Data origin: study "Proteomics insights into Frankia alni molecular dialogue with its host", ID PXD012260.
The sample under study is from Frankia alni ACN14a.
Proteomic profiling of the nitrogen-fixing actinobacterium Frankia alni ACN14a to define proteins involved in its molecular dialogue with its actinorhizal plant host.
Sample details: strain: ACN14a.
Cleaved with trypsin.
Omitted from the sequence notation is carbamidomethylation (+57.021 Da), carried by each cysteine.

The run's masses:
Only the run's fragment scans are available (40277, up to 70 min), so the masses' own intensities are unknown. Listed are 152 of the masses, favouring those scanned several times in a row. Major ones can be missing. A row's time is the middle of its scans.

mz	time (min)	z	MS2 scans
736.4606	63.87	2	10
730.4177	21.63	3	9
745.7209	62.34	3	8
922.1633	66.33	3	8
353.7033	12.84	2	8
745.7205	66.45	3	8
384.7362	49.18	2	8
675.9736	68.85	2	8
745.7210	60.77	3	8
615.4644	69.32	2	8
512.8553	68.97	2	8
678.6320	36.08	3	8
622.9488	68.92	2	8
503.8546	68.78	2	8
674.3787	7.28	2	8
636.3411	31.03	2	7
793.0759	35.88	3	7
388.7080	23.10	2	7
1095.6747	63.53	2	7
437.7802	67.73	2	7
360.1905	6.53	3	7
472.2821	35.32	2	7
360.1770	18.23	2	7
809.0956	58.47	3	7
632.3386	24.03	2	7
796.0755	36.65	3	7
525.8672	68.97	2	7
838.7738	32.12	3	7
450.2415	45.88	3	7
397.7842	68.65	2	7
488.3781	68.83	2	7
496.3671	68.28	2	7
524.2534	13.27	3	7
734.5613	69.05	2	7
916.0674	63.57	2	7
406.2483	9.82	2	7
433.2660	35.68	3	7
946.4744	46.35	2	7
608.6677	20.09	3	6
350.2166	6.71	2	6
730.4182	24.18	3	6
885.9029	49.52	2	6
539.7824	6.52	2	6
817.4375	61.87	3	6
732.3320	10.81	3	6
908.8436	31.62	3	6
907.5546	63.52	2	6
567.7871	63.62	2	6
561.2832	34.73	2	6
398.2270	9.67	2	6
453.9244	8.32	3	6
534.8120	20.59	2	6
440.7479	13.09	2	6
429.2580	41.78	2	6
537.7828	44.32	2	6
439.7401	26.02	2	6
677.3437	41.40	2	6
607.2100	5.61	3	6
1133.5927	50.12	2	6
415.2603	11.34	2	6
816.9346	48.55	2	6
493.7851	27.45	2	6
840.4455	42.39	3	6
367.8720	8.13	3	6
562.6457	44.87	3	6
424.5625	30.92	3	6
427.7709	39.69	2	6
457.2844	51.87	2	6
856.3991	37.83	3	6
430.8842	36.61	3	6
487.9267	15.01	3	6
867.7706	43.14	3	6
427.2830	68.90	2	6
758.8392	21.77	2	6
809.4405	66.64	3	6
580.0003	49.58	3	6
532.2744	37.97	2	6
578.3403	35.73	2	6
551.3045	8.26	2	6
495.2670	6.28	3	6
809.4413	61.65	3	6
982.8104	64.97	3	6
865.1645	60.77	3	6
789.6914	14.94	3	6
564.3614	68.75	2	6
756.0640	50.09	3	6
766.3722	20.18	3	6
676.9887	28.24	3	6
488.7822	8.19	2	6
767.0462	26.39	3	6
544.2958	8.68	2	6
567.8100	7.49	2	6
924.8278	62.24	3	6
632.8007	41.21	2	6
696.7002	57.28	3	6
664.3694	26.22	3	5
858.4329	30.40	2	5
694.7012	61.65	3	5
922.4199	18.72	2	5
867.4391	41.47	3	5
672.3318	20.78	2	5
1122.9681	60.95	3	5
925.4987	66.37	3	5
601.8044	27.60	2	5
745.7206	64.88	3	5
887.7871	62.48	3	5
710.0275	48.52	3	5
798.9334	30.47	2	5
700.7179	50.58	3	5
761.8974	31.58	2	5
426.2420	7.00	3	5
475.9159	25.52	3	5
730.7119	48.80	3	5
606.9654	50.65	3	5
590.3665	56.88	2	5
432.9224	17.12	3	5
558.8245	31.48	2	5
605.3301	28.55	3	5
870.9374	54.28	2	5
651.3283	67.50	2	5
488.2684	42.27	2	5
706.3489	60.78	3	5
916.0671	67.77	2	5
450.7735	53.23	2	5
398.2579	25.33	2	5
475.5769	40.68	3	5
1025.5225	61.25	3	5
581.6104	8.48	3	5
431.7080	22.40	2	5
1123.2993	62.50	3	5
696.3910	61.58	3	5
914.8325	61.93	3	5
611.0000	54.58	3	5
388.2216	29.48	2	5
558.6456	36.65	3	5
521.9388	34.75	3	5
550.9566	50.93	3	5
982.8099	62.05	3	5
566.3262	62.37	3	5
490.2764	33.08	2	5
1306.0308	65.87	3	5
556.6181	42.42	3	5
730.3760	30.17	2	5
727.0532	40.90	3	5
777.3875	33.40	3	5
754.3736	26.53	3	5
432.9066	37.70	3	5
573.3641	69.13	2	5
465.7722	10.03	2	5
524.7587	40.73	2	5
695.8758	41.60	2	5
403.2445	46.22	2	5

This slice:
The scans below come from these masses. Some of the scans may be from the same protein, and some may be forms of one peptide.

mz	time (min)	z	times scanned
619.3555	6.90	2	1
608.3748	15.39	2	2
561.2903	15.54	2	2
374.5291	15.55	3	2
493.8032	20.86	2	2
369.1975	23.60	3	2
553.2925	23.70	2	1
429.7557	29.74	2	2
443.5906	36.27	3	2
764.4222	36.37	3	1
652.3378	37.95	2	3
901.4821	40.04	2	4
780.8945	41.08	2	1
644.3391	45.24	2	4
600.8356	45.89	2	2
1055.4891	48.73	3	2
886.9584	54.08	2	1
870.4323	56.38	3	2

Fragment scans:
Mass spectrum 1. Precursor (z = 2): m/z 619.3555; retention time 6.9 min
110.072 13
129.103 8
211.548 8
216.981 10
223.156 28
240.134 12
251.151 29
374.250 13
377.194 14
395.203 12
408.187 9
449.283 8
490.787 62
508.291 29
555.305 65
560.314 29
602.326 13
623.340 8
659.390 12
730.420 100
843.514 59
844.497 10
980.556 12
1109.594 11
Candidate sequences:
1. KEHIAVGEARK | confident, 99%
Fragment matches: 730.42 y7; 555.31 y10 2+; 490.79 y9 2+; 843.51 y8; 251.15 internal HI; 560.31 y5; 508.29 b4; 223.16 internal HI-CO; 377.19 b3-H2O; 374.25 y3; 110.07 imm. H; 980.56 y9; 659.39 y6; 395.20 b3; 240.13 b2-H2O; 1109.59 y10; 129.10 y1-H2O

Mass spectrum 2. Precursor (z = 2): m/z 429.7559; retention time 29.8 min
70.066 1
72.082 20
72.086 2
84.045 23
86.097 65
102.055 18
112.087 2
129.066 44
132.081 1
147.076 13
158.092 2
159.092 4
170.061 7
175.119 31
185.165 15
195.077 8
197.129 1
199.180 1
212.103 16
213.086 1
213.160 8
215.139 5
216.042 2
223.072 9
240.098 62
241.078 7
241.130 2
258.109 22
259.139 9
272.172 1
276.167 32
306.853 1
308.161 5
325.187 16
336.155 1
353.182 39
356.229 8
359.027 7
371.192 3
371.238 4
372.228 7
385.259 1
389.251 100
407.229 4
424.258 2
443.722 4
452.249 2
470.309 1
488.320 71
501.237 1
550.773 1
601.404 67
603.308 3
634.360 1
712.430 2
Candidate sequences:
1. EQLVLTR | confident, 99%
Fragment matches: 389.25 y3; 488.32 y4; 601.40 y5; 86.10 imm. L/I; 240.10 b2-H2O; 353.18 b3-H2O; 276.17 y2; 175.12 y1; 84.05 imm. E-H2O; 258.11 b2; 72.08 imm. V; 102.06 a1; 185.17 internal LV-CO; 259.14 y2-NH3; 213.16 internal LV; 356.23 y6-H2O 2+; 372.23 y3-NH3; 215.14 internal LT; 371.24 y3-H2O; 371.19 b3; 112.09 imm. R-NH3; 158.09 y1-NH3; 452.25 b4-H2O; 712.43 y6-NH3; 197.13 internal LT-H2O; 470.31 y4-H2O

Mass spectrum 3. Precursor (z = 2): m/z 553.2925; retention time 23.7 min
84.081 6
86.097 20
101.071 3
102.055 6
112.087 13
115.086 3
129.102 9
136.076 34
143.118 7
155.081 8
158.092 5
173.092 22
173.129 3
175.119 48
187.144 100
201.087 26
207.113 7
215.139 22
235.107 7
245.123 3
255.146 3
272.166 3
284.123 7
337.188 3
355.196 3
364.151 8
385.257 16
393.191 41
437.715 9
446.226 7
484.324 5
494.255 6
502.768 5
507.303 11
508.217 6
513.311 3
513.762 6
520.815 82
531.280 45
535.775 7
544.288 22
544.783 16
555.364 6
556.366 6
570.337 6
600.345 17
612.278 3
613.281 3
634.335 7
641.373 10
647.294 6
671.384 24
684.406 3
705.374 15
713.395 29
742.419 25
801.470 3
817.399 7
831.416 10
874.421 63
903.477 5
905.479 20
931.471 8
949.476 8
Candidate sequences:
1. TLGGIRDMSR | confident, 99%
Fragment matches: 187.14 a2; 874.42 y8-NH3; 175.12 y1; 393.19 y3; 713.40 b7; 215.14 b2; 544.29 parent-H2O 2+; 86.10 imm. L/I; 544.78 parent-NH3 2+; 112.09 imm. R-NH3; 437.72 y8-NH3 2+; 931.47 b9; 817.40 y7-NH3; 446.23 y8 2+; 494.26 y9-NH3 2+; 508.22 y4; 647.29 y5-NH3; 903.48 a9; 502.77 y9 2+; 158.09 y1-NH3; 272.17 b3; 245.12 y2-NH3
Likely interfering peptide: AEYAASQPLR (2+), giving 201.09 b2; 364.15 b3; 385.26 y3; 513.31 y4; 600.35 y5; 671.38 y6; 742.42 y7; 905.48 y8

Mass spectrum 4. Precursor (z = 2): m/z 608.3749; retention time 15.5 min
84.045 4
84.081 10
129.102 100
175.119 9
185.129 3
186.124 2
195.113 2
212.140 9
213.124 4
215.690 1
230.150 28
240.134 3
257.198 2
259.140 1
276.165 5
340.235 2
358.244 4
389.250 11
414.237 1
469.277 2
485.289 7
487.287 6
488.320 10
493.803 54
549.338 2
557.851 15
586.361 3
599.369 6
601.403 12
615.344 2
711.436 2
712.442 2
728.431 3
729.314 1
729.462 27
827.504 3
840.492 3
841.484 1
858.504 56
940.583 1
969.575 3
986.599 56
Against scan 2, this peptide measures about 357.24 Da heavier. The peaks in common include scan 2's y1, y2, y3, y4 and y5. Shifted by that mass: scan 2's b2 to 615.34 (b5 here), b3 to 728.43 (b6 here).
Candidate sequences:
1. TKKEQLVLTR | confident, 99%
Fragment matches: 858.50 y7; 986.60 y8; 493.80 y8 2+; 230.15 b2; 729.46 y6; 557.85 y9 2+; 601.40 y5; 389.25 y3; 488.32 y4; 84.08 imm. K-NH3; 212.14 b2-H2O; 175.12 y1; 485.29 y8-NH3 2+; 599.37 parent-H2O 2+; 487.29 b4; 276.17 y2; 358.24 b3; 84.05 imm. E-H2O; 213.12 b2-NH3; 728.43 b6; 969.58 y8-NH3; 827.50 b7; 840.49 y7-H2O; 469.28 b4-H2O; 712.44 y6-NH3; 549.34 y9-NH3 2+; 257.20 internal KK; 340.24 b3-H2O; 615.34 b5; 259.14 y2-NH3; 841.48 y7-NH3; 940.58 b8

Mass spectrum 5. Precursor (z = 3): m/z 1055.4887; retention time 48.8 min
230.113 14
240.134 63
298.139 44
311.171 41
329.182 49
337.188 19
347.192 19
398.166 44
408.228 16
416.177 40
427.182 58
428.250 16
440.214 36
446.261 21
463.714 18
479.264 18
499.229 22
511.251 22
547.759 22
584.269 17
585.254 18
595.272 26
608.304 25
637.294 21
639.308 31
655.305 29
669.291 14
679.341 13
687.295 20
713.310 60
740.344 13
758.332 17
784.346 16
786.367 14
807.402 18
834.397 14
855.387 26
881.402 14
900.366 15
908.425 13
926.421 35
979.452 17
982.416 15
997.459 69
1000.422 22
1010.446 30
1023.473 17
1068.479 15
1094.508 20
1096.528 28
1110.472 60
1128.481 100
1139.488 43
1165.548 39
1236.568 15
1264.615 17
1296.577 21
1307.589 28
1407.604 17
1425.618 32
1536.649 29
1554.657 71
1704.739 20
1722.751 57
Candidate sequences:
1. GEGTAPAASEEQPAEEPAPAAAEAQTDAAVGTAV | probable, 90%
Fragment matches: 1128.48 b12; 1554.66 b16; 240.13 internal APA; 1110.47 b12-H2O; 427.18 internal PAEE; 1722.75 b18; 329.18 y4-H2O; 298.14 internal PAE; 398.17 b5-H2O; 311.17 internal APAA; 416.18 b5; 440.21 internal PAAAE; 1425.62 b15; 1536.65 b16-H2O; 655.31 b8; 595.27 internal PAEEPA; 1000.42 b11; 511.25 internal PAAAEA; 446.26 y5; 637.29 b8-H2O; 1296.58 b14; 1704.74 b18-H2O; 337.19 internal PAPA; 347.19 y4; 479.26 internal PAPAAA; 585.25 internal PAASEE; 584.27 b7; 1407.60 b15-H2O; 428.25 y5-H2O; 982.42 b11-H2O; 230.11 internal GTA

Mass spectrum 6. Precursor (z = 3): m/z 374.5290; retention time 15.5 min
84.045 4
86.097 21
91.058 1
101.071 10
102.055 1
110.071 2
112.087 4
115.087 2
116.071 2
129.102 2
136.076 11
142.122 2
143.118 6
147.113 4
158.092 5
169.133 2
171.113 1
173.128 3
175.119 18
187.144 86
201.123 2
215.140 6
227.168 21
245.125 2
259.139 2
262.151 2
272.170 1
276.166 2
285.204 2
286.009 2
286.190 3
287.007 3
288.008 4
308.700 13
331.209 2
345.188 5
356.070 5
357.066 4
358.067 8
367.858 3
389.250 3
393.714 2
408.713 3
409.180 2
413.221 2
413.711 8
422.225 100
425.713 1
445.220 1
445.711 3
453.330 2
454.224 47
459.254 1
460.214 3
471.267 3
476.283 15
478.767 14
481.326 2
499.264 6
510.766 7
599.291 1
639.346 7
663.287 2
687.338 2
Against scan 3, this peptide measures about 15.99 Da heavier. Shared peaks include scan 3's b2 and y1. Moved by the same mass, divided by the ion's charge: that scan's y8 2+ to 454.22, y9 2+ to 510.77.
Candidate sequences:
1. TLGGIRDM(+15.99)SR | confident, 99%
Fragment matches: 422.23 y8-CH4SO 2+; 187.14 a2; 454.22 y8 2+; 86.10 imm. L/I; 175.12 y1; 478.77 y9-CH4SO 2+; 510.77 y9 2+; 215.14 b2; 345.19 y3-CH4SO; 158.09 y1-NH3; 112.09 imm. R-NH3; 460.21 y4-CH4SO; 445.71 y8-NH3 2+; 393.71 y7-CH4SO 2+; 663.29 y5-NH3; 262.15 y2; 245.13 y2-NH3; 445.22 y8-H2O 2+; 425.71 y7 2+
Likely interfering peptide: RKPVYSLTR (3+), giving 276.17 y2; 285.20 b2; 389.25 y3; 476.28 y4; 481.33 b4; 639.35 y5

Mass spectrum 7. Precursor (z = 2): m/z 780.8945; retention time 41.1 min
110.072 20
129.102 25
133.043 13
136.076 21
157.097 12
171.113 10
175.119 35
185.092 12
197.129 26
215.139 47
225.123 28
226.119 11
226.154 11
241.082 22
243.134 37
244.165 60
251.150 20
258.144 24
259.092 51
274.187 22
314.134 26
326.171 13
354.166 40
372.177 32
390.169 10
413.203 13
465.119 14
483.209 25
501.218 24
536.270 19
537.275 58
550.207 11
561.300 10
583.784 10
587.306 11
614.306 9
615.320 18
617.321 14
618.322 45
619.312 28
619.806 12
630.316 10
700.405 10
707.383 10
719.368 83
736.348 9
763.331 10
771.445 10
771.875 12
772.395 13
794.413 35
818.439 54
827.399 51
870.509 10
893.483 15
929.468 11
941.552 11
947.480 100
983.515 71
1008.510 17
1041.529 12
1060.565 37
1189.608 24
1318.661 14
Candidate sequences:
1. ELEEIEVTGGTEVR | confident, 99%
Fragment matches: 947.48 y9; 719.37 y7; 818.44 y8; 259.09 internal EE; 215.14 a2; 618.32 y6; 354.17 b3-H2O; 1060.57 y10; 243.13 b2; 175.12 y1; 372.18 b3; 225.12 b2-H2O; 483.21 b4-H2O; 501.22 b4; 258.14 internal VTG; 1189.61 y11; 241.08 internal EE-H2O; 274.19 y2; 1318.66 y12; 929.47 y9-H2O; 561.30 y5; 614.31 b5
Likely interfering peptide: ITGGPQDVSFGSQIR (2+), giving 707.38 y6; 794.41 y7; 893.48 y8; 1008.51 y9

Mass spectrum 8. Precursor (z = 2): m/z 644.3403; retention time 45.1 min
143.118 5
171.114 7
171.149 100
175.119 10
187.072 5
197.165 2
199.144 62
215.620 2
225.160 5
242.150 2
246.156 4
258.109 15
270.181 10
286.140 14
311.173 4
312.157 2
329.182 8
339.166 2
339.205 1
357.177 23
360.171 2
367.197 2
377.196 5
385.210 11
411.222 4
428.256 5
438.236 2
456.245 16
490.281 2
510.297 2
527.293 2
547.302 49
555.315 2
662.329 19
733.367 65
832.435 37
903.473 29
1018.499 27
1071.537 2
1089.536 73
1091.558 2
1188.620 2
Candidate sequences:
1. VVADAVADGLMAR | confident, 99%
Fragment matches: 171.15 a2; 1089.54 y11; 733.37 y7; 199.14 b2; 547.30 y5; 832.44 y8; 903.47 y9; 1018.50 y10; 357.18 internal VADA; 662.33 y6; 456.25 b5; 258.11 internal ADA; 286.14 internal VAD; 385.21 b4; 270.18 b3; 175.12 y1; 171.11 internal VA; 377.20 y3; 187.07 internal AD; 143.12 internal VA-CO; 246.16 y2; 242.15 internal AVA; 438.24 b5-H2O; 360.17 y3-NH3; 367.20 b4-H2O; 555.32 b6; 490.28 y4

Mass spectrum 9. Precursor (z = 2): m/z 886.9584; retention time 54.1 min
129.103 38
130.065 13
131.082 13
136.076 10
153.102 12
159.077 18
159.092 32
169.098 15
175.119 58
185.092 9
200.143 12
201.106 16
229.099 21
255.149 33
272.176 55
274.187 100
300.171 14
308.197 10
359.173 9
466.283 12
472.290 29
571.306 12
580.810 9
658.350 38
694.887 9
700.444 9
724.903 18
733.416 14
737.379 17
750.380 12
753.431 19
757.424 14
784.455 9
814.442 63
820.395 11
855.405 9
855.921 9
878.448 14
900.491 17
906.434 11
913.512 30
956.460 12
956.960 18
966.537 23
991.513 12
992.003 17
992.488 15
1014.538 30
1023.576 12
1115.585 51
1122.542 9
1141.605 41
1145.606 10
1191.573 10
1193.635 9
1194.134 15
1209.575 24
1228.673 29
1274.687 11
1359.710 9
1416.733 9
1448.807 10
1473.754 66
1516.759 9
Candidate sequences:
1. WLGGMLTNFSTVYKR | confident, 99%
Fragment matches: 1473.75 y13; 175.12 y1; 272.18 a2; 1115.59 y9; 159.09 imm. W; 1014.54 y8; 1228.67 y10; 753.43 y6; 737.38 y13 2+; 900.49 y7; 878.45 parent-NH3 2+; 300.17 b2; 466.28 y3; 136.08 imm. Y; 1359.71 y11; 1416.73 y12; 359.17 internal LGGM

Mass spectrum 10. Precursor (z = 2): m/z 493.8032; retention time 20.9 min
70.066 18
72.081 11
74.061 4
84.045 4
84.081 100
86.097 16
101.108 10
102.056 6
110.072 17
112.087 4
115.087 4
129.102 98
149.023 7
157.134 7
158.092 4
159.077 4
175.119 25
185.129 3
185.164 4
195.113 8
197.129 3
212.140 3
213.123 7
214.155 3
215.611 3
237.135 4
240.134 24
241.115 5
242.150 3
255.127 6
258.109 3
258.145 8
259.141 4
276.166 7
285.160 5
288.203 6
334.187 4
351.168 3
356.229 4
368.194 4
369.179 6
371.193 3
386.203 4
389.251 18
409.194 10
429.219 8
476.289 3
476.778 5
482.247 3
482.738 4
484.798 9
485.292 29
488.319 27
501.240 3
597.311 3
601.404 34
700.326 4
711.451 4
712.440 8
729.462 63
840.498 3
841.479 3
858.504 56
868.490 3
Compared with scan 2, this peptide measures about 128.09 Da heavier. Recurring here: scan 2's y1, y2, y3, y4 and y5. Moved by the same mass: that scan's b2 to 386.20 (b3 here).
Candidate sequences:
1. KEQLVLTR | confident, 99%
Fragment matches: 84.08 imm. K-NH3; 729.46 y6; 858.50 y7; 601.40 y5; 485.29 parent-NH3 2+; 488.32 y4; 175.12 y1; 240.13 b2-H2O; 389.25 y3; 86.10 imm. L/I; 72.08 imm. V; 101.11 a1; 484.80 parent-H2O 2+; 712.44 y6-NH3; 258.15 b2; 276.17 y2; 369.18 b3-NH3; 102.06 imm. E; 158.09 y1-NH3; 259.14 y2-NH3; 386.20 b3; 368.19 b3-H2O; 74.06 imm. T; 112.09 imm. R-NH3; 84.05 imm. E-H2O; 841.48 y7-NH3; 258.11 internal EQ; 840.50 y7-H2O; 242.15 internal QL; 371.19 internal EQL; 214.16 internal QL-CO

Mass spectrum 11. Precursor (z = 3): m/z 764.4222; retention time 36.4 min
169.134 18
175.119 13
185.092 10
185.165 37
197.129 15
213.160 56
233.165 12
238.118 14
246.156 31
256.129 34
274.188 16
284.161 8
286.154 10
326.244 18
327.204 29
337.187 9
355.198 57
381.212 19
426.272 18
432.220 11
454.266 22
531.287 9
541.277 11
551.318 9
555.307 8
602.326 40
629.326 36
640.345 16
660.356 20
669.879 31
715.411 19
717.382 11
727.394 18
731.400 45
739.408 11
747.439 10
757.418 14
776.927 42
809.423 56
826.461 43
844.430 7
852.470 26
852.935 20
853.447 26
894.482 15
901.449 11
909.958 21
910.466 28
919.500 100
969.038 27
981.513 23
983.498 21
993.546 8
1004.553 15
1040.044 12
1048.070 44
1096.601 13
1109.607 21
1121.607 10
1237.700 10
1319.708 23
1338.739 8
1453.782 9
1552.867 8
Candidate sequences:
1. VPSAVWVVDTKKEHIAVGEAR | confident, 99%
Fragment matches: 919.50 y16 2+; 355.20 b4; 731.40 y20 3+; 1048.07 y19 2+; 826.46 y15 2+; 776.93 y14 2+; 602.33 y6; 256.13 internal PSA; 246.16 y2; 669.88 y12 2+; 327.20 a4; 969.04 y17 2+; 852.47 y8; 981.51 y9; 454.27 b5; 1109.61 y10; 715.41 y7; 426.27 a5; 169.13 a2; 727.39 y13 2+; 640.35 b6; 197.13 b2; 1004.55 y18 2+; 238.12 internal PSA-H2O; 1096.60 y20 2+; 175.12 y1; 432.22 y4; 541.28 internal PSAVW; 739.41 b7; 185.09 internal PS; 286.15 internal VW; 1237.70 y11; 531.29 y5; 337.19 b4-H2O; 1453.78 y13; 284.16 b3; 555.31 y10 2+; 1338.74 y12
Likely interfering peptide: VLLFNSPSNPTGAVHKPEEVR (3+), giving 213.16 b2; 274.19 y2; 326.24 b3; 629.33 y5; 757.42 y6; 894.48 y7; 993.55 y8; 1121.61 y10; 1319.71 y12

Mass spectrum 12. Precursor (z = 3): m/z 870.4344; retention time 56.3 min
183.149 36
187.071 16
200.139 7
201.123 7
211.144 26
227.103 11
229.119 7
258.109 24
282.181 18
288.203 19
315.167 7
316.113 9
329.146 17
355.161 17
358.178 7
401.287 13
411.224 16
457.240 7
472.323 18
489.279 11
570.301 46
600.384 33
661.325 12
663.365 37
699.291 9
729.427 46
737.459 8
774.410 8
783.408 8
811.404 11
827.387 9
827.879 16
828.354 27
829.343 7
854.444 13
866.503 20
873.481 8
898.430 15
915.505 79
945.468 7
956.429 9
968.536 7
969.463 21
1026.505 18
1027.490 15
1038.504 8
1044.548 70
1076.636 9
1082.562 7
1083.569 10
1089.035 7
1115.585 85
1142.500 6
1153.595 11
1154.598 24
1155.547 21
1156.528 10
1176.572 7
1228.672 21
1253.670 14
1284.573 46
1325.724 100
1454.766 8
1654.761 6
Candidate sequences:
1. AADAKPEQSAGEEPLAEWEQALLR | confident, 99%
Fragment matches: 1325.72 y11; 1115.59 y9; 915.51 y7; 1044.55 y8; 1284.57 b13; 729.43 y6; 663.37 y11 2+; 183.15 internal PL-CO; 600.38 y5; 211.14 internal PL; 258.11 b3; 969.46 b10; 1228.67 y10; 288.20 y2; 282.18 internal PLA; 472.32 y4; 355.16 internal PEQ; 329.15 b4; 187.07 internal AD; 411.22 internal EPLA; 898.43 b9; 401.29 y3; 227.10 internal PE; 811.40 b8; 316.11 internal GEE; 783.41 y13-H2O 2+; 1454.77 y12; 457.24 b5; 315.17 internal DAK; 200.14 internal AK

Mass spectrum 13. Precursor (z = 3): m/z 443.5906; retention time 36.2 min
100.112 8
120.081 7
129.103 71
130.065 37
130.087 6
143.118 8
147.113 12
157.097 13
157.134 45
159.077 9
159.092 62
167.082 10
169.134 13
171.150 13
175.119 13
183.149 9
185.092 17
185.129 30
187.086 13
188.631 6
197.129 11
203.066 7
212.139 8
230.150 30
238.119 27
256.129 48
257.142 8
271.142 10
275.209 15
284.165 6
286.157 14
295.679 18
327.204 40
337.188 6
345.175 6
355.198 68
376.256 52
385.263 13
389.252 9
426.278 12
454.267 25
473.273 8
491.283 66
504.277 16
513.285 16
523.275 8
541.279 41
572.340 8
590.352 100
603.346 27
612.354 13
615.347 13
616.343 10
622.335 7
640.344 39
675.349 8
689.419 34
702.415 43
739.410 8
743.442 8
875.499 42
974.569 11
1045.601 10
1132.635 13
Against scan 11, this peptide measures about 962.49 Da lighter. Recurring here: that scan's b2, b3, b4, b5, b6 and b7. Shifted by that mass, divided by the ion's charge: scan 11's y10 to 147.11 (y1 here), y11 to 275.21 (y2 here), y12 2+ to 188.63 (y3 2+ here), y13 to 491.28 (y4 here), y14 2+ to 295.68 (y5 2+ here).
Candidate sequences:
1. VPSAVWVVDTKK | confident, 99%
Fragment matches: 590.35 y5; 129.10 y1-H2O; 355.20 b4; 491.28 y4; 159.09 imm. W; 376.26 y3; 256.13 internal PSA; 875.50 y7; 541.28 internal PSAVW; 327.20 a4; 640.34 b6; 689.42 y6; 230.15 internal TK; 238.12 internal PSA-H2O; 454.27 b5; 295.68 y5 2+; 185.09 internal PS; 275.21 y2; 286.16 internal VW; 169.13 a2; 1132.64 y10; 615.35 y11 2+; 157.10 internal PS-CO; 612.35 a6; 147.11 y1; 974.57 y8; 197.13 b2; 1045.60 y9; 167.08 internal PS-H2O; 159.08 internal SA; 473.27 y4-H2O; 572.34 y5-H2O; 212.14 internal TK-H2O; 739.41 b7; 622.34 b6-H2O; 337.19 b4-H2O; 130.09 y1-NH3; 188.63 y3 2+; 345.18 internal DTK; 284.17 b3

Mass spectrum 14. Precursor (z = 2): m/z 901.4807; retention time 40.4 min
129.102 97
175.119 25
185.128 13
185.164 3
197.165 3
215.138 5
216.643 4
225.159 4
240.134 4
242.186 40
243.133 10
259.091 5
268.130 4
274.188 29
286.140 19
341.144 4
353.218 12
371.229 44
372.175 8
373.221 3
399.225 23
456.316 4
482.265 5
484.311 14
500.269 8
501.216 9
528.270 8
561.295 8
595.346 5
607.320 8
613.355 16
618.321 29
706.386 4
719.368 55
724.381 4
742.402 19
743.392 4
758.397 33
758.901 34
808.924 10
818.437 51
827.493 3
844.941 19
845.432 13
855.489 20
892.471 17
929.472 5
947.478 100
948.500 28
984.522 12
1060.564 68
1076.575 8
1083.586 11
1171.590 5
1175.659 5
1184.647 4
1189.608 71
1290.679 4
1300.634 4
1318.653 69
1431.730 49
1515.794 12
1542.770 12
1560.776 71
Compared with scan 7, this peptide measures about 241.17 Da heavier. Shared peaks include that scan's y5, y6, y7, y8, y9, y10, y11 and y12. Shifted by that mass: scan 7's b2 to 484.31 (b4 here), b3 to 613.36 (b5 here), b4 to 742.40 (b6 here), b5 to 855.49 (b7 here).
Candidate sequences:
1. LKELEEIEVTGGTEVR | confident, 99%
Fragment matches: 947.48 y9; 1560.78 y14; 1189.61 y11; 1318.65 y12; 1060.56 y10; 719.37 y7; 818.44 y8; 1431.73 y13; 371.23 b3; 242.19 b2; 274.19 y2; 618.32 y6; 175.12 y1; 855.49 b7; 742.40 b6; 844.94 y15 2+; 892.47 parent-H2O 2+; 613.36 b5; 484.31 b4; 1542.77 y14-H2O; 353.22 b3-H2O; 984.52 b8; 1083.59 b9; 243.13 internal EL; 501.22 internal ELEE; 372.18 internal ELE; 500.27 internal KELE; 561.30 y5; 595.35 b5-H2O; 929.47 y9-H2O; 259.09 internal EE; 1171.59 y11-H2O; 215.14 internal EL-CO; 724.38 b6-H2O; 1300.63 y12-H2O; 1184.65 b10; 456.32 a4; 225.16 b2-NH3; 827.49 a7

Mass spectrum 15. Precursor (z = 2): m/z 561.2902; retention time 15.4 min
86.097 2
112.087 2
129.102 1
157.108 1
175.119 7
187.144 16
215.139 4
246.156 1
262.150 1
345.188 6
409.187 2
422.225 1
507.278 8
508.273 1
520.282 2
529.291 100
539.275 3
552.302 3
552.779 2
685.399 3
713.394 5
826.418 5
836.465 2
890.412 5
Same neutral mass as scan 6, in a different charge state and at about the same time. The peaks in common include scan 6's b2, y1 and y2.
Candidate sequences:
1. TLGGIRDM(+15.99)SR | probable, 90%
Fragment matches: 529.29 parent-CH4SO 2+; 187.14 a2; 175.12 y1; 345.19 y3-CH4SO; 713.39 b7; 890.41 y8-NH3; 215.14 b2; 685.40 a7; 112.09 imm. R-NH3; 552.78 parent-NH3 2+; 409.19 y3; 86.10 imm. L/I; 157.11 y1-H2O; 262.15 y2

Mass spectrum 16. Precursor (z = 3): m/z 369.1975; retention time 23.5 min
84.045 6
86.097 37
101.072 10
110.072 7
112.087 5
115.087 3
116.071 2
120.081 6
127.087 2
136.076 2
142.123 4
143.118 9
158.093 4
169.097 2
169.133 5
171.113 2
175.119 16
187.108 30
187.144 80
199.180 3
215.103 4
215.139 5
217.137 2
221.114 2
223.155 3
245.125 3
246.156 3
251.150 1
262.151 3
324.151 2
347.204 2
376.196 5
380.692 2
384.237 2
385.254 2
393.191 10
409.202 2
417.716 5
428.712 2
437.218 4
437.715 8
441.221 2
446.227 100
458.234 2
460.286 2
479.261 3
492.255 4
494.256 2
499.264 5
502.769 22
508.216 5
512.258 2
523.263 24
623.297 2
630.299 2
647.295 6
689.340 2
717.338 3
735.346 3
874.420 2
Same neutral mass as scan 3, at another charge and at about the same time. Recurring here: that scan's b2, y1, y3, y4, y8 2+ and y9 2+.
Candidate sequences:
1. TLGGIRDMSR | confident, 99%
Fragment matches: 446.23 y8 2+; 187.14 a2; 86.10 imm. L/I; 502.77 y9 2+; 175.12 y1; 393.19 y3; 143.12 internal LG-CO; 437.72 y8-NH3 2+; 647.30 y5-NH3; 215.14 b2; 112.09 imm. R-NH3; 508.22 y4; 417.72 y7 2+; 158.09 y1-NH3; 437.22 y8-H2O 2+; 262.15 y2; 245.13 y2-NH3; 171.11 internal LG; 494.26 y9-NH3 2+; 874.42 y8-NH3; 409.20 y7-NH3 2+; 380.69 y6-NH3 2+; 384.24 internal GGIR; 324.15 y5-NH3 2+

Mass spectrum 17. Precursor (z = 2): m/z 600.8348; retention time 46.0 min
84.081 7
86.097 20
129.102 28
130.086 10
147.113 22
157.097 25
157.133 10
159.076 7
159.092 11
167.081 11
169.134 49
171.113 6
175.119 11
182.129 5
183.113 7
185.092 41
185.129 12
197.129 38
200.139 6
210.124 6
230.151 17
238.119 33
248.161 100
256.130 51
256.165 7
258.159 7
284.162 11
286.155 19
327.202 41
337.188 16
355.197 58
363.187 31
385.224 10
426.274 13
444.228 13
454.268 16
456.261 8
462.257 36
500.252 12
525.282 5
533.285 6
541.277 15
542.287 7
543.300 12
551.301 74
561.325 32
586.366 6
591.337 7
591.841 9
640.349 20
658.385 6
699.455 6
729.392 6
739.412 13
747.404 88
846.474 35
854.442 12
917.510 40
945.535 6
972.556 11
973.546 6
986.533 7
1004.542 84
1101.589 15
Relative to scan 13, the neutral mass is about 128.09 Da lighter. The peaks in common include that scan's b2, b3, b4, b5, b6, b7 and y1. Shifted by that mass: that scan's y3 to 248.16 (y2 here), y4 to 363.19 (y3 here), y5 to 462.26 (y4 here), y6 to 561.33 (y5 here), y7 to 747.40 (y6 here).
Candidate sequences:
1. VPSAVWVVDTK | confident, 99%
Fragment matches: 248.16 y2; 747.40 y6; 1004.54 y9; 551.30 y10 2+; 355.20 b4; 256.13 internal PSA; 169.13 a2; 327.20 a4; 185.09 internal PS; 917.51 y8; 197.13 b2; 462.26 y4; 846.47 y7; 238.12 internal PSA-H2O; 561.33 y5; 363.19 y3; 129.10 y1-H2O; 157.10 internal PS-CO; 147.11 y1; 640.35 b6; 286.16 internal VW; 230.15 y2-H2O; 454.27 b5; 337.19 b4-H2O; 541.28 internal PSAVW; 1101.59 y10; 739.41 b7; 444.23 internal SAVW; 426.27 a5; 500.25 internal WVVD; 167.08 internal PS-H2O; 284.16 b3; 159.09 imm. W; 385.22 internal VWV; 130.09 y1-NH3; 456.26 internal AVWV; 84.08 imm. K-NH3; 256.17 a3; 258.16 internal VW-CO; 159.08 internal SA; 986.53 y9-H2O; 729.39 y6-H2O; 171.11 internal AV

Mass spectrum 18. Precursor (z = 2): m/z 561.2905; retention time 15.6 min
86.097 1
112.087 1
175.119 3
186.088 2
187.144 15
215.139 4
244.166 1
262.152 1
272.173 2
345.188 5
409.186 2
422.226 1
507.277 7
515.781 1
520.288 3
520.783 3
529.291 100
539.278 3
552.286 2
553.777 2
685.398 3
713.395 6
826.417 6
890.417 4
The same precursor as scan 15 and at about the same time. Recurring here: that scan's b2, b7, y1, y2 and y3.
Candidate sequences:
1. TLGGIRDM(+15.99)SR | probable, 90%
Fragment matches: 529.29 parent-CH4SO 2+; 187.14 a2; 713.40 b7; 345.19 y3-CH4SO; 890.42 y8-NH3; 215.14 b2; 175.12 y1; 685.40 a7; 552.29 parent-H2O 2+; 409.19 y3; 112.09 imm. R-NH3; 86.10 imm. L/I; 262.15 y2; 244.17 a3

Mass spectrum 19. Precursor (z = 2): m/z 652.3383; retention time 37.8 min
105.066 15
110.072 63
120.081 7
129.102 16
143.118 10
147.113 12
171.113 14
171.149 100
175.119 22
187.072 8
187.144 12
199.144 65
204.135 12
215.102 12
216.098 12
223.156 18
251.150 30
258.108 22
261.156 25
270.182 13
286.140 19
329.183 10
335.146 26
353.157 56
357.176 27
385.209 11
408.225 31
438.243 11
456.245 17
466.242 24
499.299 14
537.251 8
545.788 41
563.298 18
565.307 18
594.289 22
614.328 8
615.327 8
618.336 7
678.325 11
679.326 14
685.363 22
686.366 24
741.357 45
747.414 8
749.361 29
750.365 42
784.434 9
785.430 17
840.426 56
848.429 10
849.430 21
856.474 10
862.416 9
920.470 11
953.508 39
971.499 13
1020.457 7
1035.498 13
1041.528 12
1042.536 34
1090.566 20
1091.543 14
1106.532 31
Compared with scan 8, this peptide measures about 16.00 Da heavier. Recurring here: that scan's b2, b3, b4, b5 and y1. Shifted by that mass: scan 8's y5 to 563.30, y6 to 678.33, y7 to 749.36, y8 to 848.43.
Candidate sequences:
1. VVADAVADGLM(+15.99)AR | confident, 99%
Fragment matches: 171.15 a2; 199.14 b2; 749.36 y7; 357.18 internal VADA; 175.12 y1; 594.29 y12-NH3 2+; 258.11 internal ADA; 685.36 y7-CH4SO; 286.14 internal VAD; 563.30 y5; 456.25 b5; 499.30 y5-CH4SO; 270.18 b3; 1041.53 y11-CH4SO; 385.21 b4; 678.33 y6; 848.43 y8; 784.43 y8-CH4SO; 614.33 y6-CH4SO
Likely interfering peptide: SQHLVFGEFGGK (2+), giving 147.11 y1; 204.14 y2; 216.10 b2; 261.16 y3; 353.16 b3; 408.23 y4; 466.24 b4; 565.31 b5; 741.36 y7; 840.43 y8; 953.51 y9; 1090.57 y10

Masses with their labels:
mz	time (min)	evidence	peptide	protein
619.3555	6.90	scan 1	KEHIAVGEARK	rpsB
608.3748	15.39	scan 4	TKKEQLVLTR	rpsB
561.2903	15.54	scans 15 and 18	TLGGIRDM(+15.99)SR	rpsB
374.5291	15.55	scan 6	TLGGIRDM(+15.99)SR	rpsB
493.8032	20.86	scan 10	KEQLVLTR	rpsB
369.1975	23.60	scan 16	TLGGIRDMSR	rpsB
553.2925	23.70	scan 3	TLGGIRDMSR	rpsB
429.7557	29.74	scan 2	EQLVLTR	rpsB
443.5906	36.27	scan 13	VPSAVWVVDTKK	rpsB
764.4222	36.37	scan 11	VPSAVWVVDTKKEHIAVGEAR	rpsB
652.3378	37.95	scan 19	VVADAVADGLM(+15.99)AR	rpsB
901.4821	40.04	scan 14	LKELEEIEVTGGTEVR	rpsB
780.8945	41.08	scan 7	ELEEIEVTGGTEVR	rpsB
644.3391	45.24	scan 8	VVADAVADGLMAR	rpsB
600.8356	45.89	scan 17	VPSAVWVVDTK	rpsB
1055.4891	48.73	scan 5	GEGTAPAASEEQPAEEPAPAAAEAQTDAAVGTAV	rpsB
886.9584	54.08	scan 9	WLGGMLTNFSTVYKR	rpsB
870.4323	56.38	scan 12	AADAKPEQSAGEEPLAEWEQALLR	rpsB

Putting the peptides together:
- Scans 1, 2, 3, 4, 5, 6, 7, 8, 9, 10, 11, 12, 13, 14, 15, 16, 17, 18 and 19: 14 peptides of Small ribosomal subunit protein uS2 (rpsB, Q0RDQ4). These scans cover residues 96-110, 114-139, 147-178, 216-228 and 234-291 of its 291 residues.